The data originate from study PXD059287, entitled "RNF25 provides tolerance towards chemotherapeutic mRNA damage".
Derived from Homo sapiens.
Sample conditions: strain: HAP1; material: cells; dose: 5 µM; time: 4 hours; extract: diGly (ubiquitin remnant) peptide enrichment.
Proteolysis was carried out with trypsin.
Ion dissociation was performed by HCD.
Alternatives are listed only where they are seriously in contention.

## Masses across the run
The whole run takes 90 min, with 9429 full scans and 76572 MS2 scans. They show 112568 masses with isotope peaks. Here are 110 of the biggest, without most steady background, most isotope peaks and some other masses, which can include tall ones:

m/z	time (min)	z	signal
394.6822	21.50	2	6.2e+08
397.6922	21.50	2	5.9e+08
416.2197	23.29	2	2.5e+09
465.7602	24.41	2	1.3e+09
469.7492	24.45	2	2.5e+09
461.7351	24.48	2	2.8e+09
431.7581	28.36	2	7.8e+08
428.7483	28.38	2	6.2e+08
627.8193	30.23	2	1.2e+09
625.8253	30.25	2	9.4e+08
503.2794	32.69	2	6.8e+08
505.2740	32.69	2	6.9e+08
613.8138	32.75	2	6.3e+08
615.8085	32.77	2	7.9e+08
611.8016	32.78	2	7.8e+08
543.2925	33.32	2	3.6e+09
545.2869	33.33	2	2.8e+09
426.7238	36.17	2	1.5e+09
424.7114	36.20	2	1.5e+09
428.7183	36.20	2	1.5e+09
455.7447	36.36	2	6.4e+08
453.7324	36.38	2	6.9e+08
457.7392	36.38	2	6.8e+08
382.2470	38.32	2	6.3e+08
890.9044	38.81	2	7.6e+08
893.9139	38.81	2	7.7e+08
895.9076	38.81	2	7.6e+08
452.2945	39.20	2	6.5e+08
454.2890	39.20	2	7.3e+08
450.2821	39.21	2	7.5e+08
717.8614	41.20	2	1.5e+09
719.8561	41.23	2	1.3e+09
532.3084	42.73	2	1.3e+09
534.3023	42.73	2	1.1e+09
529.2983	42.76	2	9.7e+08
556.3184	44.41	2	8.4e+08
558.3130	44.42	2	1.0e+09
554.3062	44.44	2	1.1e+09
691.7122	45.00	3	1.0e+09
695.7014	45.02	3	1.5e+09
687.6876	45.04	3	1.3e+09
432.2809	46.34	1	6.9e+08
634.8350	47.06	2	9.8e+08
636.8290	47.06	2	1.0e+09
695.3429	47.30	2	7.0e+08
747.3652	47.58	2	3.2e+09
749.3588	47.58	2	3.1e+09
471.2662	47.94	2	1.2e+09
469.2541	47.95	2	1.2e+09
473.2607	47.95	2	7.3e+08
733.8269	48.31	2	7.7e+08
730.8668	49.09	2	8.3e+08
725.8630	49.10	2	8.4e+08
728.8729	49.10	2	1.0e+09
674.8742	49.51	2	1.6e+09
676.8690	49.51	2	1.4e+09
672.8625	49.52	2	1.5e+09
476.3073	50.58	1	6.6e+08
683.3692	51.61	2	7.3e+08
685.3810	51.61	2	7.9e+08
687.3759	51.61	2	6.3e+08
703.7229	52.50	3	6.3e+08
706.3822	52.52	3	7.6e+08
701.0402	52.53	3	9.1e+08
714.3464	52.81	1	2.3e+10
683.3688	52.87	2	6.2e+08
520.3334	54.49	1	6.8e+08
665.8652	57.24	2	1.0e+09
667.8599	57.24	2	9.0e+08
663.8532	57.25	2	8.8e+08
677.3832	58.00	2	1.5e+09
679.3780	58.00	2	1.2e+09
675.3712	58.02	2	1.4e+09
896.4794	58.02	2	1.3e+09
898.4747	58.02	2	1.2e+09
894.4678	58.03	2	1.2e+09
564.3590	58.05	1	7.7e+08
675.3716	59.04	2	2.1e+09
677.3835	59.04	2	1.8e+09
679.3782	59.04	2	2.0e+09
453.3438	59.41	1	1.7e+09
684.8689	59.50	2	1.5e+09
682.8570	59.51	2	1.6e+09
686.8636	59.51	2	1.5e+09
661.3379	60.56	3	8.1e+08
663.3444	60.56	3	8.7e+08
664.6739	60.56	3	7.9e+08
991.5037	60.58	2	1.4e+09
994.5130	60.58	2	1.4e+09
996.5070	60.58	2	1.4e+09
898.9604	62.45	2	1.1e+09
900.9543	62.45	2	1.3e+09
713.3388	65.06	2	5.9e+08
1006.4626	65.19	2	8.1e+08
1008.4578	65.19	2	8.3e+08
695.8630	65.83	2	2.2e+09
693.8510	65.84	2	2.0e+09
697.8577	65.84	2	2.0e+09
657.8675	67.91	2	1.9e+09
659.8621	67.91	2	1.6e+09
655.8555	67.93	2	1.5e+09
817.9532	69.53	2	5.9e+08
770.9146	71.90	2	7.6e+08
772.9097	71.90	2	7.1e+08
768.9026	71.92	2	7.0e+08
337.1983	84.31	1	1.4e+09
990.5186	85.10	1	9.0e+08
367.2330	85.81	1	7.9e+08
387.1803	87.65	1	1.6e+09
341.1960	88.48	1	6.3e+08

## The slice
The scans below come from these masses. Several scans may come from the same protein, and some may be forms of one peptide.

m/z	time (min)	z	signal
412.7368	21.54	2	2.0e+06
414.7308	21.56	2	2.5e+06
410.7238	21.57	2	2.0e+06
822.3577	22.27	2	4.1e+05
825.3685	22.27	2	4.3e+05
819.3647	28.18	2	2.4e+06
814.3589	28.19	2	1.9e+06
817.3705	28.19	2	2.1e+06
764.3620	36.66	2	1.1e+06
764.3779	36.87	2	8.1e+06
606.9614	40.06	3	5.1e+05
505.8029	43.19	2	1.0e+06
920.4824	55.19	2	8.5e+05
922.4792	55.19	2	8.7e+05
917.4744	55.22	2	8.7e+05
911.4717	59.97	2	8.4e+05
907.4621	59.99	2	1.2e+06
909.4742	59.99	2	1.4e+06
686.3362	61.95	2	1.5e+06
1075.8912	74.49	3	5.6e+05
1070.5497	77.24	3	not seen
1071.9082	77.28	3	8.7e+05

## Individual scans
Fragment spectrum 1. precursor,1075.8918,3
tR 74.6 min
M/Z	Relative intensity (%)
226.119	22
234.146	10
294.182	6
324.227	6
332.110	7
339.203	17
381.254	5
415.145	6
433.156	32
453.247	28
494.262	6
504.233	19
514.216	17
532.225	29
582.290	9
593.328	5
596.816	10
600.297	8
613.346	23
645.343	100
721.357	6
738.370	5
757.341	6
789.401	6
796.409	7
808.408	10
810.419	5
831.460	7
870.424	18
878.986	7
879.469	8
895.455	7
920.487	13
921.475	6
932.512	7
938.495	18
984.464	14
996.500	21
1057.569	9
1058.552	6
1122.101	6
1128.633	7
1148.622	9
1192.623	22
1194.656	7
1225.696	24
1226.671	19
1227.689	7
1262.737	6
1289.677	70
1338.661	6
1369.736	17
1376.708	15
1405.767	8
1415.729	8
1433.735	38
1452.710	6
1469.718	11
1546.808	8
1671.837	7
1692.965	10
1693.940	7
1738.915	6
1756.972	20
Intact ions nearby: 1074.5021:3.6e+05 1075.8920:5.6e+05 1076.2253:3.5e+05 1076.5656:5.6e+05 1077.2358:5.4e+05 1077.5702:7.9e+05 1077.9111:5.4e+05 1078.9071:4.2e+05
Rank 1: TSEDVPQINPSTSLPLIGSPPVTSSQVM(ox)LSK (99%)
From: Zinc finger protein 280C (ZNF280C, Q8ND82)
Assigned peaks: 234.146: y2; 494.262: y4; 593.328: y5; 808.408: y7; 895.455: y8; 996.500: y9; 1192.623: y11; 596.816: y11^2+; 1289.677: y12; 645.343: y12^2+; 1376.708: y13; 1433.735: y14; 1546.808: y15; 1756.972: y17; 878.986: y17^2+; 433.156: b4; 532.225: b5; 757.341: b7; 870.424: b8; 984.464: b9; 1469.718: b14; 831.460: y8-CH4SO; 1128.633: y11-CH4SO; 613.346: y12-CH4SO^2+; 1369.736: y14-CH4SO; 1415.729: y14-H2O; 1738.915: y17-H2O; 1226.671: y24-NH3^2+; 415.145: b4-H2O; 514.216: b5-H2O; 1452.710: b14-NH3; 504.233: a5; 226.119: int PQ; 294.182: int PPV; 324.227: int LPL; 332.110: int SED; 339.203: int PQI; 453.247: int PQIN; 600.297: int PVTSSQ

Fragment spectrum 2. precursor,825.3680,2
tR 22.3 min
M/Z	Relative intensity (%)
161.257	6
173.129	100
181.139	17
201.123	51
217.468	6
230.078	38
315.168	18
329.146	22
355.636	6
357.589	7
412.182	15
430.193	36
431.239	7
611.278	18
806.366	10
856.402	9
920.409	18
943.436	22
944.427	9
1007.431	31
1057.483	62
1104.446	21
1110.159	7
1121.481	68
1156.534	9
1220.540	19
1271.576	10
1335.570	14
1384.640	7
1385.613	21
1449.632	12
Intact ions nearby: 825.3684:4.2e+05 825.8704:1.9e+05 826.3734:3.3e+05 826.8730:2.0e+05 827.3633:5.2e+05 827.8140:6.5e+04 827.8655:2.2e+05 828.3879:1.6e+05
Rank 1: TVNDVNSNNNM(ox)SYR(+6) (99%)
From: Activating transcription factor 7-interacting protein 1 (ATF7IP, Q6VMQ6)
Assigned peaks: 181.139: y1; 431.239: y3; 806.366: y6; 920.409: y7; 1007.431: y8; 1121.481: y9; 1220.540: y10; 1335.570: y11; 1449.632: y12; 201.123: b2; 315.168: b3; 430.193: b4; 856.402: y7-CH4SO; 943.436: y8-CH4SO; 1057.483: y9-CH4SO; 1104.446: y9-NH3; 1271.576: y11-CH4SO; 1385.613: y12-CH4SO; 412.182: b4-H2O; 173.129: a2; 230.078: int ND; 329.146: int VND

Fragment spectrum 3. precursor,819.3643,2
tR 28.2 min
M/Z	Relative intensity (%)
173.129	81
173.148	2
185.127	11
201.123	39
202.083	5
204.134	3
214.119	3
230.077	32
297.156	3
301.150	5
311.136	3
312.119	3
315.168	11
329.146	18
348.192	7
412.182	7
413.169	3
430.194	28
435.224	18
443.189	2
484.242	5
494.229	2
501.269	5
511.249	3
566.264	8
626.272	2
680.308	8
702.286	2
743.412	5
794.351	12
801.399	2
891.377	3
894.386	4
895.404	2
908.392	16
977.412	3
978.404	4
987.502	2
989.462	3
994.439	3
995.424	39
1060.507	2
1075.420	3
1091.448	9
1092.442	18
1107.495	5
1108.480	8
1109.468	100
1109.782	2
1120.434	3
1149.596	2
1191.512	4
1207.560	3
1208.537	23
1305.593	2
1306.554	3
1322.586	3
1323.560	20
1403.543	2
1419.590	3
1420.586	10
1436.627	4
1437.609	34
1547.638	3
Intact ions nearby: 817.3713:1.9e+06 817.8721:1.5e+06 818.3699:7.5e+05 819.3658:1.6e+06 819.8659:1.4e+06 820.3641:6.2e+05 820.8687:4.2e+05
Compared with scan 2, this peptide measures about 12.01 Da lighter. The peaks in common include that scan's b2, b3 and b4. Shifted by that mass: scan 2's y6 to 794.351, y7 to 908.392, y8 to 995.424, y9 to 1109.468, y10 to 1208.537.
Rank 1: TVNDVNSNNNMSYR(+10) (99%)
From: Activating transcription factor 7-interacting protein 1 (ATF7IP, Q6VMQ6)
Assigned peaks: 185.127: y1; 348.192: y2; 435.224: y3; 566.264: y4; 680.308: y5; 794.351: y6; 908.392: y7; 995.424: y8; 1109.468: y9; 1208.537: y10; 1323.560: y11; 1437.609: y12; 201.123: b2; 315.168: b3; 430.194: b4; 977.412: y8-H2O; 978.404: y8-NH3; 1091.448: y9-H2O; 1092.442: y9-NH3; 1191.512: y10-NH3; 1419.590: y12-H2O; 1420.586: y12-NH3; 297.156: b3-H2O; 412.182: b4-H2O; 413.169: b4-NH3; 511.249: b5-H2O; 173.129: a2; 202.083: int NS; 214.119: int VN; 230.077: int ND; 301.150: int VNS; 329.146: int VND; 443.189: int NDVN

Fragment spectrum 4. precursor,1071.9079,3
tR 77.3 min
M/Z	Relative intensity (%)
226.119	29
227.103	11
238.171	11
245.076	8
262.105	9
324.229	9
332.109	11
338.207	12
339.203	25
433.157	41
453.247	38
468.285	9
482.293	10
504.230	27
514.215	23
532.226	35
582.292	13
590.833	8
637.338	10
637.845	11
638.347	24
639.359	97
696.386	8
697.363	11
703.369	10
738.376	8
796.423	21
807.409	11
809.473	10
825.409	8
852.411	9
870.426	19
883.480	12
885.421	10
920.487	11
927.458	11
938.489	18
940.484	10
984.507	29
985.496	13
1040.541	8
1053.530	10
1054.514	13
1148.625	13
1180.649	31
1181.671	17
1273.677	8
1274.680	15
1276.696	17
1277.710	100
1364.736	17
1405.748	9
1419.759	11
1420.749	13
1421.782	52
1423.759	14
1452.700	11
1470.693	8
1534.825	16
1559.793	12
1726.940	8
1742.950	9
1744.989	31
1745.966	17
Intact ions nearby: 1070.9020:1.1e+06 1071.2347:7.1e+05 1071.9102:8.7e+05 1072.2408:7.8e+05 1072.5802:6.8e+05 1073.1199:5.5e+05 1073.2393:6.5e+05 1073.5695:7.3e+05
Compared with scan 1, the neutral mass is about 11.95 Da lighter. Recurring here: that scan's b4, b5 and b8. Shifted by that mass, divided by the ion's charge: that scan's y11 to 1180.649, y11^2+ to 590.833, y12 to 1277.710, y12^2+ to 639.359, y13 to 1364.736.
Rank 1: TSEDVPQINPSTSLPLIGSPPVTSSQVMLSK(+4) (90%)
From: Zinc finger protein 280C (ZNF280C, Q8ND82)
Assigned peaks: 238.171: y2; 482.293: y4; 883.480: y8; 1180.649: y11; 590.833: y11^2+; 1277.710: y12; 639.359: y12^2+; 1364.736: y13; 1421.782: y14; 1534.825: y15; 1744.989: y17; 433.157: b4; 532.226: b5; 870.426: b8; 514.215: b5-H2O; 852.411: b8-H2O; 1452.700: b14-NH3; 504.230: a5; 226.119: int PQ; 245.076: int ED; 324.229: int LPL; 332.109: int SED; 339.203: int PQI; 453.247: int PQIN; 468.285: int PLIGS

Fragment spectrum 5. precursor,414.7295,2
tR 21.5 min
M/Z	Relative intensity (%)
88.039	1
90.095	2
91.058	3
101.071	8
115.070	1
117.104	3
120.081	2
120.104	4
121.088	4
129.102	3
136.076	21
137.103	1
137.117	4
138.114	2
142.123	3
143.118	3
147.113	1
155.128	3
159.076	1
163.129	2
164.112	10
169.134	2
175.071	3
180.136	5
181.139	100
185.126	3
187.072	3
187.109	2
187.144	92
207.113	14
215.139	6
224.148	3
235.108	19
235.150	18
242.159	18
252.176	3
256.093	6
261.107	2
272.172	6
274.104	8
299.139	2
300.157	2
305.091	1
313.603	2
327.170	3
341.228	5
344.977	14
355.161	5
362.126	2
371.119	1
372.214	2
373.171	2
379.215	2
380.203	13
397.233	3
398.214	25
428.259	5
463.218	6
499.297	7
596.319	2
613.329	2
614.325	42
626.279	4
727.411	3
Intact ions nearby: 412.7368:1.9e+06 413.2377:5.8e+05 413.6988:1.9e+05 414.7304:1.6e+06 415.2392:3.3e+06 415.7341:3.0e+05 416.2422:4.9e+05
Rank 1: TIDASVSK(+8) (99%)
From: Activating transcription factor 7-interacting protein 1 (ATF7IP, Q6VMQ6)
Assigned peaks: 155.128: y1; 242.159: y2; 341.228: y3; 428.259: y4; 499.297: y5; 614.325: y6; 727.411: y7; 215.139: b2; 137.117: y1-H2O; 224.148: y2-H2O; 596.319: y6-H2O; 187.144: a2; 256.093: int DAS-H2O; 274.104: int DAS; 300.157: int IDA; 373.171: int DASV; 88.039: Imm-D

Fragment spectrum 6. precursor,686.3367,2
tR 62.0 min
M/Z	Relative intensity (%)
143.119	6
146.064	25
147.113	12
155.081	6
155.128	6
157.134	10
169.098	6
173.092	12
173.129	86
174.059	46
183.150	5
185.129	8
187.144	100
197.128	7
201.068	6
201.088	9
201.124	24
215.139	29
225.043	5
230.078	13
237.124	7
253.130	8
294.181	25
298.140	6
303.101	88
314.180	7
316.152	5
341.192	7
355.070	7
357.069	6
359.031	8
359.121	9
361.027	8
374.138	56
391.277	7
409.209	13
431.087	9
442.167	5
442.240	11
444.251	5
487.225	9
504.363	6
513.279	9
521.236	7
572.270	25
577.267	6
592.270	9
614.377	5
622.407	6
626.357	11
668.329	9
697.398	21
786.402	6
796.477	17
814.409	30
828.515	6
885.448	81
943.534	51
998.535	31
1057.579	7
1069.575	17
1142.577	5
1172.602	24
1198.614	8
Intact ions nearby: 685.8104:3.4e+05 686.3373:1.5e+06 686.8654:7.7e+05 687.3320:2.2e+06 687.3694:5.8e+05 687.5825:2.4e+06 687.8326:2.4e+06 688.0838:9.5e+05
Rank 1: (ac)-MEAIAK(gg)YDFK (99%)
From: Growth factor receptor-bound protein 2 (GRB2, P62993)
Assigned peaks: 147.113: y1; 294.181: y2; 409.209: y3; 572.270: y4; 814.409: y5; 885.448: y6; 998.535: y7; 1069.575: y8; 1198.614: y9; 174.059: b1; 303.101: b2; 374.138: b3; 487.225: b4; 146.064: a1; 157.134: int AI-CO; 173.092: int EA-CO; 185.129: int AI; 201.088: int EA; 314.180: int AK(gg); 521.236: int K(gg)YD; 592.270: int AK(gg)YD

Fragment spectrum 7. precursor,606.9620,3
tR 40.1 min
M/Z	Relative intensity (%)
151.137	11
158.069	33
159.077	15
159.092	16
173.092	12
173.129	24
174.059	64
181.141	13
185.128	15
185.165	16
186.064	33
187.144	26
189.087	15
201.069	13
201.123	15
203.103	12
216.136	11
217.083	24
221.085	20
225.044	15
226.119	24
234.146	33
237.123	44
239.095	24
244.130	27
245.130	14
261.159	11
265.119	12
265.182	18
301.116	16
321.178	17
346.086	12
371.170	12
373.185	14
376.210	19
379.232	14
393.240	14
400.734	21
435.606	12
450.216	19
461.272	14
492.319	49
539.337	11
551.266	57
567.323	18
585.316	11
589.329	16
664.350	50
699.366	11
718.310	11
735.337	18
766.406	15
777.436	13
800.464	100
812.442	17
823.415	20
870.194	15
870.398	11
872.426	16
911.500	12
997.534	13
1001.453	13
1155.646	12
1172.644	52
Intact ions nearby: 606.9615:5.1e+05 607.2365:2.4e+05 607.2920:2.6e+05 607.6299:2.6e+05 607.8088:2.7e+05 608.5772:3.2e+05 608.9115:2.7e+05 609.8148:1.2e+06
Rank 1: (ac)-MDDDKPFQPK(gg)NISK (50%); else (ac)-MDDDKPFQPKNISK(gg) (5%); else something else (45%)
The site of the modification is ambiguous.
From: Zinc finger protein 280C (ZNF280C, Q8ND82), if the peptide is right
Assigned peaks (top candidate): 234.146: y2; 461.272: y4; 800.464: y6; 400.734: y6^2+; 1172.644: y9; 823.415: y13^2+; 174.059: b1; 216.136: y2-H2O; 911.500: y7-NH3; 346.086: int DDD; 373.185: int PFQ; 567.323: int PK(gg)NI

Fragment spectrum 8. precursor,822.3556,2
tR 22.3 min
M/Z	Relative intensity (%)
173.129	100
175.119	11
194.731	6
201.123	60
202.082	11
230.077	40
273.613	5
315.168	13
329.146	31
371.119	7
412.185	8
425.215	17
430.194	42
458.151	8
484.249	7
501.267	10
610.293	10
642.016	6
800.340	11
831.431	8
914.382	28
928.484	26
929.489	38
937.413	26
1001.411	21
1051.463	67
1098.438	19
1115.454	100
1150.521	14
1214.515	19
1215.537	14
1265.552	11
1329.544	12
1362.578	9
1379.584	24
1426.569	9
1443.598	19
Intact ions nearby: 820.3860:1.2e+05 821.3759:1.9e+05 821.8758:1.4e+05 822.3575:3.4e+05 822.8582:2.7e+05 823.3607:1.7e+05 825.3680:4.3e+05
Relative to scan 2, this peptide measures about 6.02 Da lighter. Recurring here: that scan's b2, b3 and b4. Moved by the same mass: scan 2's y1 to 175.119, y3 to 425.215, y6 to 800.340, y7 to 914.382, y8 to 1001.411.
Rank 1: TVNDVNSNNNM(ox)SYR (99%)
From: Activating transcription factor 7-interacting protein 1 (ATF7IP, Q6VMQ6)
Assigned peaks: 175.119: y1; 425.215: y3; 800.340: y6; 914.382: y7; 1001.411: y8; 1115.454: y9; 1214.515: y10; 1329.544: y11; 1443.598: y12; 201.123: b2; 315.168: b3; 430.194: b4; 937.413: y8-CH4SO; 1098.438: y9-NH3; 1150.521: y10-CH4SO; 1265.552: y11-CH4SO; 1426.569: y12-NH3; 412.185: b4-H2O; 173.129: a2; 202.082: int NS; 230.077: int ND; 329.146: int VND

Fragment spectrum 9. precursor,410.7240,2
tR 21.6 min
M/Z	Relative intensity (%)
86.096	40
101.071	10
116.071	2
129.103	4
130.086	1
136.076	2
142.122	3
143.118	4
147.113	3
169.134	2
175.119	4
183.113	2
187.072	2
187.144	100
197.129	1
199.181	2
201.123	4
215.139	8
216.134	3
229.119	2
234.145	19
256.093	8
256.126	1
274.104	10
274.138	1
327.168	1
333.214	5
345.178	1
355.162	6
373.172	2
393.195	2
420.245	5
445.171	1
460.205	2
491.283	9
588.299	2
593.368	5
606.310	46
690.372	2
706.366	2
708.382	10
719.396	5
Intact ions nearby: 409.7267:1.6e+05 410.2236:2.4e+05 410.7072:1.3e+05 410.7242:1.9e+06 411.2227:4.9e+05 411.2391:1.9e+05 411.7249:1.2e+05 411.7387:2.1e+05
Compared with scan 5, the neutral mass is about 8.01 Da lighter. Recurring here: that scan's b2. Moved by the same mass: that scan's y1 to 147.113, y2 to 234.145, y3 to 333.214, y4 to 420.245, y5 to 491.283.
Rank 1: TIDASVSK (99%)
From: Activating transcription factor 7-interacting protein 1 (ATF7IP, Q6VMQ6)
Assigned peaks: 147.113: y1; 234.145: y2; 333.214: y3; 420.245: y4; 491.283: y5; 606.310: y6; 719.396: y7; 215.139: b2; 129.103: y1-H2O; 130.086: y1-NH3; 216.134: y2-H2O; 588.299: y6-H2O; 197.129: b2-H2O; 187.144: a2; 187.072: int DA; 201.123: int ID-CO; 229.119: int ID; 256.093: int DAS-H2O; 274.104: int DAS; 274.138: int SVS; 345.178: int ASVS; 373.172: int DASV; 86.096: Imm-L/I

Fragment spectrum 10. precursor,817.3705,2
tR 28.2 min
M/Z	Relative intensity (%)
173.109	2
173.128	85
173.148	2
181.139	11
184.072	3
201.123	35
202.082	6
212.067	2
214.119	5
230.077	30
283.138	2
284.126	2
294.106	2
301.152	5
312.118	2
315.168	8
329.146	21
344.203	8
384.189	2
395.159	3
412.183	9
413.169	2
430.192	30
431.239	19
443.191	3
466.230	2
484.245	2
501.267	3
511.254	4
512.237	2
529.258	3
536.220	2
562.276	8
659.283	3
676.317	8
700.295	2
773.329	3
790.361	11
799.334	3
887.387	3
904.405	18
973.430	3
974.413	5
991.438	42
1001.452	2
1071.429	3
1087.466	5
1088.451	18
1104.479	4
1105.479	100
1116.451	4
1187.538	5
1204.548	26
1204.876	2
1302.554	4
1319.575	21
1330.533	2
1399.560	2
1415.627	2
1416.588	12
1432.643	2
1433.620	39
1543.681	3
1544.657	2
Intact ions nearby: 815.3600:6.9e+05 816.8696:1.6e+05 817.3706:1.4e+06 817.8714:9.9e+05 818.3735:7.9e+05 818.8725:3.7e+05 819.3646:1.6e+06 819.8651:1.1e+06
Compared with scan 2, this peptide measures about 16.00 Da lighter. Recurring here: that scan's b2, b3, b4, y1 and y3. Shifted by that mass: that scan's y6 to 790.361, y7 to 904.405, y8 to 991.438, y9 to 1105.479, y10 to 1204.548.
Rank 1: TVNDVNSNNNMSYR(+6) (99%)
From: Activating transcription factor 7-interacting protein 1 (ATF7IP, Q6VMQ6)
Assigned peaks: 181.139: y1; 344.203: y2; 431.239: y3; 562.276: y4; 676.317: y5; 790.361: y6; 904.405: y7; 991.438: y8; 1105.479: y9; 1204.548: y10; 1319.575: y11; 1433.620: y12; 201.123: b2; 315.168: b3; 430.192: b4; 529.258: b5; 773.329: y6-NH3; 973.430: y8-H2O; 974.413: y8-NH3; 1087.466: y9-H2O; 1088.451: y9-NH3; 1302.554: y11-NH3; 1416.588: y12-NH3; 412.183: b4-H2O; 413.169: b4-NH3; 511.254: b5-H2O; 512.237: b5-NH3; 173.128: a2; 501.267: a5; 184.072: int NS-H2O; 202.082: int NS; 214.119: int VN; 230.077: int ND; 283.138: int VNS-H2O; 301.152: int VNS; 329.146: int VND; 443.191: int NDVN

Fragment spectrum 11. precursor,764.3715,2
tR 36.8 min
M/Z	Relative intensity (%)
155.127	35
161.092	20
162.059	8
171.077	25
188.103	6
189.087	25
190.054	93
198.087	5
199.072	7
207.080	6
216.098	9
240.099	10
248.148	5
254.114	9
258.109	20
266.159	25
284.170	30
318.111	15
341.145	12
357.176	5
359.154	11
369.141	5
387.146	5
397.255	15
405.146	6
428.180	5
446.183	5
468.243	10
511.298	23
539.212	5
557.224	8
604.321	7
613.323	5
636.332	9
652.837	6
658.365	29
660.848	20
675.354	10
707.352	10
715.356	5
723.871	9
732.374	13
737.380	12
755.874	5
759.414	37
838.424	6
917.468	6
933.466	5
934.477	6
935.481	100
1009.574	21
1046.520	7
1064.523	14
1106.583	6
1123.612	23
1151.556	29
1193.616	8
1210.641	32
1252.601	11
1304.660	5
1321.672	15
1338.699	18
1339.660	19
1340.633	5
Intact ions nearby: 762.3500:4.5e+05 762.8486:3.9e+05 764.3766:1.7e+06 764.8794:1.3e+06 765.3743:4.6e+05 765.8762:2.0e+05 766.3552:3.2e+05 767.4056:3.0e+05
Rank 1: STSTSEPTTGC[+125.0477]SLK[+4.0251] (90%)
From: Zinc finger protein 280C (ZNF280C, Q8ND82)
Assigned peaks: 636.332: y5; 737.380: y6; 838.424: y7; 935.481: y8; 468.243: y8^2+; 1064.523: y9; 1151.556: y10; 1252.601: y11; 189.087: b2; 917.468: y8-H2O; 1046.520: y9-H2O; 171.077: b2-H2O; 258.109: b3-H2O; 359.154: b4-H2O; 446.183: b5-H2O; 161.092: a2; 357.176: int PTTG

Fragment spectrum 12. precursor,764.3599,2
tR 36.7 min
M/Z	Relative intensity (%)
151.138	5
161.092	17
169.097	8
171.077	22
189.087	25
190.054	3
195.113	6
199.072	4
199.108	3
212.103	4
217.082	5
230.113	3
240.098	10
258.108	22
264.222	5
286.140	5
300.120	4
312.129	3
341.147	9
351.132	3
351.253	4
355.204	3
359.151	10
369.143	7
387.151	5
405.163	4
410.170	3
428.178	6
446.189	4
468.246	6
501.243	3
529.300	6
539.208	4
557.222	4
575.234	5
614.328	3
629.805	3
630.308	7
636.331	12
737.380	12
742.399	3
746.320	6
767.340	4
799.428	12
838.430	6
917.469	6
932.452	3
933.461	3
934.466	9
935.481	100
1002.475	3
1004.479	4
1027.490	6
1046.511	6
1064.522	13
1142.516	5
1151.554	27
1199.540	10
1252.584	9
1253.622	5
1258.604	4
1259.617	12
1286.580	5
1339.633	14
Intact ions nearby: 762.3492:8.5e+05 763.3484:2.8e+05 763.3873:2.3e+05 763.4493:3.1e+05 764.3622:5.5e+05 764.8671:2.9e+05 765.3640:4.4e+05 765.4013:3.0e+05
Same precursor as scan 11 and at about the same time. The peaks in common include that scan's b2, y5, y6, y7, y8, y8^2+, y9 and y10.
Rank 1: STSTSEPTTGC[+125.0477]SLK[+4.0251] (90%)
From: Zinc finger protein 280C (ZNF280C, Q8ND82)
Assigned peaks: 151.138: y1; 264.222: y2; 351.253: y3; 636.331: y5; 737.380: y6; 838.430: y7; 935.481: y8; 468.246: y8^2+; 1064.522: y9; 1151.554: y10; 1339.633: y12; 189.087: b2; 917.469: y8-H2O; 1046.511: y9-H2O; 171.077: b2-H2O; 258.108: b3-H2O; 446.189: b5-H2O; 575.234: b6-H2O; 161.092: a2; 199.072: int SE-H2O; 199.108: int PT; 217.082: int SE; 405.163: int STSE

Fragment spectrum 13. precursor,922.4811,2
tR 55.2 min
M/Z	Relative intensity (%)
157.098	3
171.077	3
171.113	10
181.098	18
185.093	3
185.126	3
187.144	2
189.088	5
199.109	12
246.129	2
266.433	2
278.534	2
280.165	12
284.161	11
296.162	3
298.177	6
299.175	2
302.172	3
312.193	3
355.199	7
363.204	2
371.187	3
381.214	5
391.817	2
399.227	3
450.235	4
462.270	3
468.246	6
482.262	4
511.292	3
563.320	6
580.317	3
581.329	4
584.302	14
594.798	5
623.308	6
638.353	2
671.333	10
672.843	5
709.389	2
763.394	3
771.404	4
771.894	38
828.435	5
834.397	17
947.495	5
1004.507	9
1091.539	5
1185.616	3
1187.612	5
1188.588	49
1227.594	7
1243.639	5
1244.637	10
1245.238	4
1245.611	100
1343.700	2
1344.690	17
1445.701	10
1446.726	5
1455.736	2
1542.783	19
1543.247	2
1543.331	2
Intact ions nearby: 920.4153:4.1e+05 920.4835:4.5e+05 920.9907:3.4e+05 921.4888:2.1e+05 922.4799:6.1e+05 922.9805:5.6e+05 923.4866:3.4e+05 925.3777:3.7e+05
Rank 1: TSLPTVGPSGLYSPSTNR(+10) (99%)
From: Activating transcription factor 7-interacting protein 1 (ATF7IP, Q6VMQ6)
Assigned peaks: 185.126: y1; 299.175: y2; 584.302: y5; 671.333: y6; 834.397: y7; 947.495: y8; 1004.507: y9; 1091.539: y10; 1188.588: y11; 594.798: y11^2+; 1245.611: y12; 623.308: y12^2+; 1344.690: y13; 672.843: y13^2+; 1542.783: y15; 771.894: y15^2+; 828.435: y16^2+; 189.088: b2; 302.172: b3; 399.227: b4; 1227.594: y12-H2O; 171.077: b2-H2O; 284.161: b3-H2O; 381.214: b4-H2O; 482.262: b5-H2O; 581.329: b6-H2O; 638.353: b7-H2O; 157.098: int VG; 171.113: int GL; 181.098: int PT-H2O; 185.093: int PS; 199.109: int PT; 280.165: int SLP-H2O; 298.177: int SLP; 312.193: int LPT; 355.199: int PTVG

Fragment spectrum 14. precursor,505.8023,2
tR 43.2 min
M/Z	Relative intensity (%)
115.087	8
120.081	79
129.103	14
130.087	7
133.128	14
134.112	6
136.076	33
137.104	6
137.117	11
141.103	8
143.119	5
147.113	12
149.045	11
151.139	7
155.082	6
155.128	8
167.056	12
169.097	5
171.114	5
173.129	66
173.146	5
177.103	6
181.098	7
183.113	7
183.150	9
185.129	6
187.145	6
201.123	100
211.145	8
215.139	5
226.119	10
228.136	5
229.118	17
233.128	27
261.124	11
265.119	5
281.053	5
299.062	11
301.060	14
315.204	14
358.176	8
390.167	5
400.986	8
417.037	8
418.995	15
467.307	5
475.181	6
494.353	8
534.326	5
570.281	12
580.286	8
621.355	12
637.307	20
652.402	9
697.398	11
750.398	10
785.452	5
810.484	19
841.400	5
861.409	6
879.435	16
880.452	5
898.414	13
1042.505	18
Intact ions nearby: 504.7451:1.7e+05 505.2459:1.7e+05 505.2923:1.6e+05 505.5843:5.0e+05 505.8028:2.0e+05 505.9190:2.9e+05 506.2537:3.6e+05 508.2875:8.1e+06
Rank 1: TVLTELQAK(+8) (99%)
From: Activating transcription factor 7-interacting protein 1 (ATF7IP, Q6VMQ6)
Assigned peaks: 155.128: y1; 467.307: y4; 697.398: y6; 810.484: y7; 201.123: b2; 785.452: b7; 137.117: y1-H2O; 183.113: b2-H2O; 173.129: a2

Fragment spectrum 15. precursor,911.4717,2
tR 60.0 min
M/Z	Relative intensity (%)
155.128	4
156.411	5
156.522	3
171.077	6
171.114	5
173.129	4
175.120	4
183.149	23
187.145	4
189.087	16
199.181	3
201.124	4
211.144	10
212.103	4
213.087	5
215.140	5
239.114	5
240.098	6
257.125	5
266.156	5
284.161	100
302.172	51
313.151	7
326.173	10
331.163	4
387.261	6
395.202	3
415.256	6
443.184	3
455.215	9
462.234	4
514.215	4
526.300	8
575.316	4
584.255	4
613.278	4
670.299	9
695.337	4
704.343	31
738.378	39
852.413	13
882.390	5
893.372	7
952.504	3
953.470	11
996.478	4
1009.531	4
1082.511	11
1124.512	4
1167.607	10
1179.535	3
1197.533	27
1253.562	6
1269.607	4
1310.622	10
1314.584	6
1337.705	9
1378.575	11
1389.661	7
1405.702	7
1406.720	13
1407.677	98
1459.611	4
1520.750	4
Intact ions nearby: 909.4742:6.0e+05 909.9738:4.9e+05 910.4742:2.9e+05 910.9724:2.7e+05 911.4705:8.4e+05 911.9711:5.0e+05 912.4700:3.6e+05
Rank 1: TSLLPIDETNPDLEEK(+8) (90%)
From: Activating transcription factor 7-interacting protein 1 (ATF7IP, Q6VMQ6)
Assigned peaks: 155.128: y1; 526.300: y4; 738.378: y6; 852.413: y7; 953.470: y8; 1082.511: y9; 1197.533: y10; 1310.622: y11; 1407.677: y12; 704.343: y12^2+; 1520.750: y13; 189.087: b2; 302.172: b3; 415.256: b4; 266.156: y2-H2O; 395.202: y3-H2O; 1179.535: y10-H2O; 1389.661: y12-H2O; 695.337: y12-H2O^2+; 171.077: b2-H2O; 284.161: b3-H2O; 952.504: b9-H2O; 387.261: a4; 173.129: int SL-CO; 183.149: int LP-CO; 201.124: int SL; 211.144: int LP; 212.103: int NP; 213.087: int PD; 313.151: int TNP; 326.173: int PID; 455.215: int PIDE; 584.255: int PDLEE

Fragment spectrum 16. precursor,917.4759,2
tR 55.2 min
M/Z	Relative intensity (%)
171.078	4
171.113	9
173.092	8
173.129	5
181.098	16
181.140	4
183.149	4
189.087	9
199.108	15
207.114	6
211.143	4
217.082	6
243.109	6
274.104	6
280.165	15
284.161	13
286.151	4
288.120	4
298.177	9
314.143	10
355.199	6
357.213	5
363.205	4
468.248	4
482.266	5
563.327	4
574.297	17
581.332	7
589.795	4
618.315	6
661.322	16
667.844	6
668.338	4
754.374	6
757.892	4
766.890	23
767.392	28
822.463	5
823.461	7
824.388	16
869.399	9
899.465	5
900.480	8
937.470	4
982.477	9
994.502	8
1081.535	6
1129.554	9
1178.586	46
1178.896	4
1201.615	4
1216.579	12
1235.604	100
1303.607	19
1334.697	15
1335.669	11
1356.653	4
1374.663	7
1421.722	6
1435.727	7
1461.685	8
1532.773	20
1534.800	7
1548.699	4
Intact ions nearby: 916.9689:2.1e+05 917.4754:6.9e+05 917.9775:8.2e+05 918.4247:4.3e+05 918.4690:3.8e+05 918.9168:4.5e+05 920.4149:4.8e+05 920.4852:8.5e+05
Relative to scan 13, this peptide measures about 10.01 Da lighter. Shared peaks include scan 13's b2. Shifted by that mass: that scan's y5 to 574.297, y6 to 661.322, y7 to 824.388, y8 to 937.470, y9 to 994.502.
Rank 1: TSLPTVGPSGLYSPSTNR (99%)
From: Activating transcription factor 7-interacting protein 1 (ATF7IP, Q6VMQ6)
Assigned peaks: 574.297: y5; 661.322: y6; 824.388: y7; 937.470: y8; 994.502: y9; 1081.535: y10; 1178.586: y11; 589.795: y11^2+; 1235.604: y12; 618.315: y12^2+; 667.844: y13^2+; 1435.727: y14; 1532.773: y15; 766.890: y15^2+; 189.087: b2; 757.892: y15-H2O^2+; 171.078: b2-H2O; 284.161: b3-H2O; 482.266: b5-H2O; 581.332: b6-H2O; 171.113: int GL; 181.098: int PT-H2O; 183.149: int LP-CO; 199.108: int PT; 211.143: int LP; 280.165: int SLP-H2O; 298.177: int SLP; 355.199: int PTVG; 767.392: y15^2+ isotope

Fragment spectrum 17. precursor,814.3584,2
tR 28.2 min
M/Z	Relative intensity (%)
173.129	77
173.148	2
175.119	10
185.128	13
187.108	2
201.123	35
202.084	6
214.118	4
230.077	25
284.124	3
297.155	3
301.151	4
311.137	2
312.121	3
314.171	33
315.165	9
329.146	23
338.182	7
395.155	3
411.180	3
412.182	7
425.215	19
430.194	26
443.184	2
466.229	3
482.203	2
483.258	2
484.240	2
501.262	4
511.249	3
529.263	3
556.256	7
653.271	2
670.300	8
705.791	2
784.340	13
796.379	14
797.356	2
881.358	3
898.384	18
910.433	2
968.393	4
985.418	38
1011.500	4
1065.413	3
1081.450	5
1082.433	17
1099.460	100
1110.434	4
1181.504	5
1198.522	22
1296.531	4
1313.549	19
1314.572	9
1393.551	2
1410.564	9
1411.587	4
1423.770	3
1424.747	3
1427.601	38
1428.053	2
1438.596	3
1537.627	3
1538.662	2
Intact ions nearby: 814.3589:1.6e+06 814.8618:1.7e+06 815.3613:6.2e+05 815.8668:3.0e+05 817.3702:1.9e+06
Compared with scan 10, this peptide measures about 6.02 Da lighter. Shared peaks include scan 10's b2, b3, b4 and b5. Moved by the same mass: scan 10's y1 to 175.119, y2 to 338.182, y3 to 425.215, y4 to 556.256, y5 to 670.300.
Rank 1: TVNDVNSNNNMSYR (99%)
From: Activating transcription factor 7-interacting protein 1 (ATF7IP, Q6VMQ6)
Assigned peaks: 175.119: y1; 338.182: y2; 425.215: y3; 556.256: y4; 670.300: y5; 784.340: y6; 898.384: y7; 985.418: y8; 1099.460: y9; 1198.522: y10; 1313.549: y11; 1427.601: y12; 201.123: b2; 315.165: b3; 430.194: b4; 529.263: b5; 653.271: y5-NH3; 881.358: y7-NH3; 968.393: y8-NH3; 1081.450: y9-H2O; 1082.433: y9-NH3; 1181.504: y10-NH3; 1296.531: y11-NH3; 1410.564: y12-NH3; 705.791: y12-NH3^2+; 297.155: b3-H2O; 412.182: b4-H2O; 511.249: b5-H2O; 173.129: a2; 202.084: int NS; 214.118: int VN; 230.077: int ND; 301.151: int VNS; 329.146: int VND

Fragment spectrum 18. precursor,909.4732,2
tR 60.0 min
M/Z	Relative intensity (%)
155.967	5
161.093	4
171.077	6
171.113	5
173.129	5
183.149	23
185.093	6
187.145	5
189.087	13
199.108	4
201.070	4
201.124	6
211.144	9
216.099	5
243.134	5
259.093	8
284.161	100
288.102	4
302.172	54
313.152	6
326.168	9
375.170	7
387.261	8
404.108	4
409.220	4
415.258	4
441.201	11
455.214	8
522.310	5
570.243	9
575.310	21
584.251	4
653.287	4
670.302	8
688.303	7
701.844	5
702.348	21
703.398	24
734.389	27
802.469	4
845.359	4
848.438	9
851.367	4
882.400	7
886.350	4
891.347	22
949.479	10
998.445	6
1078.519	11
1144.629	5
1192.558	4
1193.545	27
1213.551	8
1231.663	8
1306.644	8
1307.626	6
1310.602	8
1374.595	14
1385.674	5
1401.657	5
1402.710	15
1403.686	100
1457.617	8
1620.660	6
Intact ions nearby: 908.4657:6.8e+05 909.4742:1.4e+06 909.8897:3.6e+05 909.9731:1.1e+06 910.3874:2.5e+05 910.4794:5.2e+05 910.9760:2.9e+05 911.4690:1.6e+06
Relative to scan 15, this peptide measures about 4.00 Da lighter. Shared peaks include that scan's b2, b3 and b4. Shifted by that mass: that scan's y4 to 522.310, y6 to 734.389, y8 to 949.479, y9 to 1078.519, y10 to 1193.545.
Rank 1: TSLLPIDETNPDLEEK(+4) (99%)
From: Activating transcription factor 7-interacting protein 1 (ATF7IP, Q6VMQ6)
Assigned peaks: 409.220: y3; 522.310: y4; 734.389: y6; 848.438: y7; 949.479: y8; 1078.519: y9; 1193.545: y10; 1306.644: y11; 1403.686: y12; 702.348: y12^2+; 189.087: b2; 302.172: b3; 415.258: b4; 1385.674: y12-H2O; 171.077: b2-H2O; 284.161: b3-H2O; 161.093: a2; 387.261: a4; 173.129: int SL-CO; 183.149: int LP-CO; 201.124: int SL; 211.144: int LP; 216.099: int TN; 243.134: int LE; 259.093: int EE; 313.152: int TNP; 455.214: int PIDE; 670.302: int PIDETN

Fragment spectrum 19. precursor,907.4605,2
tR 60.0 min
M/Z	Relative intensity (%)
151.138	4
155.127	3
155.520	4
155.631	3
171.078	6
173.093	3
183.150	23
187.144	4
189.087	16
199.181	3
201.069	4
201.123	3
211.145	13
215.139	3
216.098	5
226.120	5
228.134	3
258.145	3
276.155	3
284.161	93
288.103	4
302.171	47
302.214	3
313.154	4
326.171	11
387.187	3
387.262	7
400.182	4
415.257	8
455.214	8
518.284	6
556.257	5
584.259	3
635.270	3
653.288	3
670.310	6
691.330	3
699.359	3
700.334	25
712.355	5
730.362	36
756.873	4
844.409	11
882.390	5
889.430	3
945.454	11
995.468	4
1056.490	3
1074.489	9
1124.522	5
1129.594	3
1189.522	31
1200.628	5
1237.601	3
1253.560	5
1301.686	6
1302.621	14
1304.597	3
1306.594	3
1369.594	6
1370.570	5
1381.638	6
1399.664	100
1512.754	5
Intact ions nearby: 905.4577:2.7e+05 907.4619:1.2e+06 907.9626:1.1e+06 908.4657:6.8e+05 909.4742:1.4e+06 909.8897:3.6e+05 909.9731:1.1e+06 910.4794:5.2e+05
Against scan 18, this peptide measures about 4.03 Da lighter. Recurring here: that scan's b2, b3 and b4. Shifted by that mass: that scan's y4 to 518.284, y6 to 730.362, y7 to 844.409, y8 to 945.454, y9 to 1074.489.
Rank 1: TSLLPIDETNPDLEEK (99%)
From: Activating transcription factor 7-interacting protein 1 (ATF7IP, Q6VMQ6)
Assigned peaks: 276.155: y2; 518.284: y4; 730.362: y6; 844.409: y7; 945.454: y8; 1074.489: y9; 1189.522: y10; 1302.621: y11; 1399.664: y12; 700.334: y12^2+; 1512.754: y13; 756.873: y13^2+; 189.087: b2; 302.171: b3; 415.257: b4; 258.145: y2-H2O; 387.187: y3-H2O; 712.355: y6-H2O; 1056.490: y9-H2O; 1381.638: y12-H2O; 691.330: y12-H2O^2+; 171.078: b2-H2O; 284.161: b3-H2O; 387.262: a4; 183.150: int LP-CO; 201.123: int SL; 211.145: int LP; 216.098: int TN; 313.154: int TNP; 326.171: int PID; 455.214: int PIDE; 584.259: int PDLEE; 670.310: int PIDETN

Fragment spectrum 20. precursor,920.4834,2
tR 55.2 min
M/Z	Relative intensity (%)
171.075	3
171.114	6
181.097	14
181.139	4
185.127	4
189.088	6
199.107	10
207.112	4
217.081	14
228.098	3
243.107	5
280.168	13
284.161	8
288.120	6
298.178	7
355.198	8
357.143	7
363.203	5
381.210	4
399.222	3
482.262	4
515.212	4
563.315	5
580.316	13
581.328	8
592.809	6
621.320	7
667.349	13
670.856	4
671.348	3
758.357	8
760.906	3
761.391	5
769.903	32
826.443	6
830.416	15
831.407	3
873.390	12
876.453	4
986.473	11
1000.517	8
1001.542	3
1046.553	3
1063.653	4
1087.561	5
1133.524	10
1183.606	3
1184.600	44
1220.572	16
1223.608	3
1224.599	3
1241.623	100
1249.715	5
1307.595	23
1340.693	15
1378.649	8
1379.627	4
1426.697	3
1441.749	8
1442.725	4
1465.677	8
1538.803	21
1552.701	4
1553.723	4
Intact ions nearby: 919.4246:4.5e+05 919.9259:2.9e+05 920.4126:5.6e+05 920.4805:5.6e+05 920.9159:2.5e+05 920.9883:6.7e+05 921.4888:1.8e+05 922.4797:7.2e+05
Compared with scan 16, the neutral mass is about 6.01 Da heavier. Recurring here: that scan's b2. Moved by the same mass: scan 16's y5 to 580.316, y6 to 667.349, y7 to 830.416, y9 to 1000.517, y10 to 1087.561.
Rank 1: TSLPTVGPSGLYSPSTNR(+6) (99%)
From: Activating transcription factor 7-interacting protein 1 (ATF7IP, Q6VMQ6)
Assigned peaks: 181.139: y1; 580.316: y5; 667.349: y6; 830.416: y7; 1000.517: y9; 1087.561: y10; 1184.600: y11; 592.809: y11^2+; 1241.623: y12; 621.320: y12^2+; 1340.693: y13; 670.856: y13^2+; 1441.749: y14; 1538.803: y15; 769.903: y15^2+; 826.443: y16^2+; 189.088: b2; 399.222: b4; 1223.608: y12-H2O; 1224.599: y12-NH3; 760.906: y15-H2O^2+; 761.391: y15-NH3^2+; 171.075: b2-H2O; 284.161: b3-H2O; 381.210: b4-H2O; 482.262: b5-H2O; 581.328: b6-H2O; 171.114: int GL; 181.097: int PT-H2O; 199.107: int PT; 280.168: int SLP-H2O; 298.178: int SLP; 355.198: int PTVG

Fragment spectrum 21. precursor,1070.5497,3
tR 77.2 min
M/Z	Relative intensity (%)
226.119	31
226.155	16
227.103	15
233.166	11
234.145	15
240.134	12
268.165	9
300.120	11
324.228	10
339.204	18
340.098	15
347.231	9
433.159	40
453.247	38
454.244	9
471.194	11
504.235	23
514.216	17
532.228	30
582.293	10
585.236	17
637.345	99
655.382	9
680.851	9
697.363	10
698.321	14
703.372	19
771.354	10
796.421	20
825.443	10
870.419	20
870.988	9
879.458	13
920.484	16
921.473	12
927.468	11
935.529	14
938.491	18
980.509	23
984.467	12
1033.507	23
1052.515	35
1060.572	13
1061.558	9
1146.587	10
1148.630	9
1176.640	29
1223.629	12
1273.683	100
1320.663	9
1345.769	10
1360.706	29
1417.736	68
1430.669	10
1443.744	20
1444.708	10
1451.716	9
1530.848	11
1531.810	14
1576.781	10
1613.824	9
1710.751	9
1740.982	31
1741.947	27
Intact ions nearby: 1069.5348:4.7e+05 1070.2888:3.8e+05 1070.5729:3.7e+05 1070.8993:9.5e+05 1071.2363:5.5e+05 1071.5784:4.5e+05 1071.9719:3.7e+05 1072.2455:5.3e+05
Relative to scan 4, the neutral mass is about 4.07 Da lighter. Recurring here: that scan's b4, b5 and b8. Moved by the same mass: scan 4's y14 to 1417.736.
Rank 1: TSEDVPQINPSTSLPLIGSPPVTSSQVMLSK (90%)
From: Zinc finger protein 280C (ZNF280C, Q8ND82)
Assigned peaks: 234.145: y2; 347.231: y3; 879.458: y8; 980.509: y9; 1176.640: y11; 1273.683: y12; 637.345: y12^2+; 1360.706: y13; 680.851: y13^2+; 1417.736: y14; 1530.848: y15; 1740.982: y17; 870.988: y17^2+; 433.159: b4; 532.228: b5; 870.419: b8; 984.467: b9; 1061.558: y10-H2O; 300.120: b3-H2O; 514.216: b5-H2O; 1451.716: b14-H2O; 504.235: a5; 226.119: int PQ; 324.228: int LPL; 339.204: int PQI; 453.247: int PQIN

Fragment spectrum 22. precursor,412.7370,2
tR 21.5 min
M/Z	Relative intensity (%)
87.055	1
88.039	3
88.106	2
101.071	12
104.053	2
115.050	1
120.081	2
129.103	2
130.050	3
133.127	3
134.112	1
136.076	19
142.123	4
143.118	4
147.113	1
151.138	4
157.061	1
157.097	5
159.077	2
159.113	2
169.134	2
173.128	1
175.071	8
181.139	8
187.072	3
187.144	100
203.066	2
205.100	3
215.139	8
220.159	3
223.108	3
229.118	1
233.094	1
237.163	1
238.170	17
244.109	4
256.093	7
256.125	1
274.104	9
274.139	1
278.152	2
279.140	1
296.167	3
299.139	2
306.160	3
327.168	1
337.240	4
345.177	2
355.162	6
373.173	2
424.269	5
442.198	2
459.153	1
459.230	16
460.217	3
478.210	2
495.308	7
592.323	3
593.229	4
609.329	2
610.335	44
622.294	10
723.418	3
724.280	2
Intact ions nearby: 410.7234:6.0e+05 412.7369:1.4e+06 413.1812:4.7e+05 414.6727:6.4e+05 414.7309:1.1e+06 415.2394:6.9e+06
Relative to scan 9, this peptide measures about 4.03 Da heavier. Shared peaks include scan 9's b2. Moved by the same mass: scan 9's y1 to 151.138, y2 to 238.170, y3 to 337.240, y4 to 424.269, y5 to 495.308.
Rank 1: TIDASVSK(+4) (99%)
From: Activating transcription factor 7-interacting protein 1 (ATF7IP, Q6VMQ6)
Assigned peaks: 151.138: y1; 238.170: y2; 337.240: y3; 424.269: y4; 495.308: y5; 610.335: y6; 723.418: y7; 215.139: b2; 133.127: y1-H2O; 134.112: y1-NH3; 220.159: y2-H2O; 592.323: y6-H2O; 187.144: a2; 159.077: int AS; 187.072: int DA; 229.118: int ID; 256.093: int DAS-H2O; 274.104: int DAS; 274.139: int SVS; 345.177: int ASVS; 373.173: int DASV; 88.039: Imm-D

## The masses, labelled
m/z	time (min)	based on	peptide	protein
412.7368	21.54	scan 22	TIDASVSK(+4)	ATF7IP
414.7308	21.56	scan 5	TIDASVSK(+8)	ATF7IP
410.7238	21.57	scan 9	TIDASVSK	ATF7IP
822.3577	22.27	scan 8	TVNDVNSNNNM(ox)SYR	ATF7IP
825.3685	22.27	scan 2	TVNDVNSNNNM(ox)SYR(+6)	ATF7IP
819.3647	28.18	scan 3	TVNDVNSNNNMSYR(+10)	ATF7IP
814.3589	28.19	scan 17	TVNDVNSNNNMSYR	ATF7IP
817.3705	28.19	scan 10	TVNDVNSNNNMSYR(+6)	ATF7IP
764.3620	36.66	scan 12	STSTSEPTTGC[+125.0477]SLK[+4.0251]	ZNF280C
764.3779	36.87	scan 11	STSTSEPTTGC[+125.0477]SLK[+4.0251]	ZNF280C
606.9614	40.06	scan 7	(ac)-MDDDKPFQPK(gg)NISK (only a guess)	ZNF280C, if the peptide is right
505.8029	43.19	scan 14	TVLTELQAK(+8)	ATF7IP
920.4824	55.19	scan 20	TSLPTVGPSGLYSPSTNR(+6)	ATF7IP
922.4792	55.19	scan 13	TSLPTVGPSGLYSPSTNR(+10)	ATF7IP
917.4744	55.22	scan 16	TSLPTVGPSGLYSPSTNR	ATF7IP
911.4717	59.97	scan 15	TSLLPIDETNPDLEEK(+8)	ATF7IP
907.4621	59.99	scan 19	TSLLPIDETNPDLEEK	ATF7IP
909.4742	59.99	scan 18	TSLLPIDETNPDLEEK(+4)	ATF7IP
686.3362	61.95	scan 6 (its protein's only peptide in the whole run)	(ac)-MEAIAK(gg)YDFK	GRB2 (rests on one peptide)
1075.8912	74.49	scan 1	TSEDVPQINPSTSLPLIGSPPVTSSQVM(ox)LSK	ZNF280C
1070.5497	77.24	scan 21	TSEDVPQINPSTSLPLIGSPPVTSSQVMLSK	ZNF280C
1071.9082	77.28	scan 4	TSEDVPQINPSTSLPLIGSPPVTSSQVMLSK(+4)	ZNF280C

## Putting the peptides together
- Scans 1, 4, 11, 12 and 21: 2 peptides of Zinc finger protein 280C (ZNF280C, Q8ND82). These scans cover residues 191-221 and 724-737 of its 737 residues. Scan 7 may belong here too.
- Scans 2, 3, 5, 8, 9, 10, 13, 14, 15, 16, 17, 18, 19, 20 and 22: 5 peptides of Activating transcription factor 7-interacting protein 1 (ATF7IP, Q6VMQ6). These scans cover residues 455-470, 637-645, 677-690, 887-904 and 939-946 of its 1270 residues.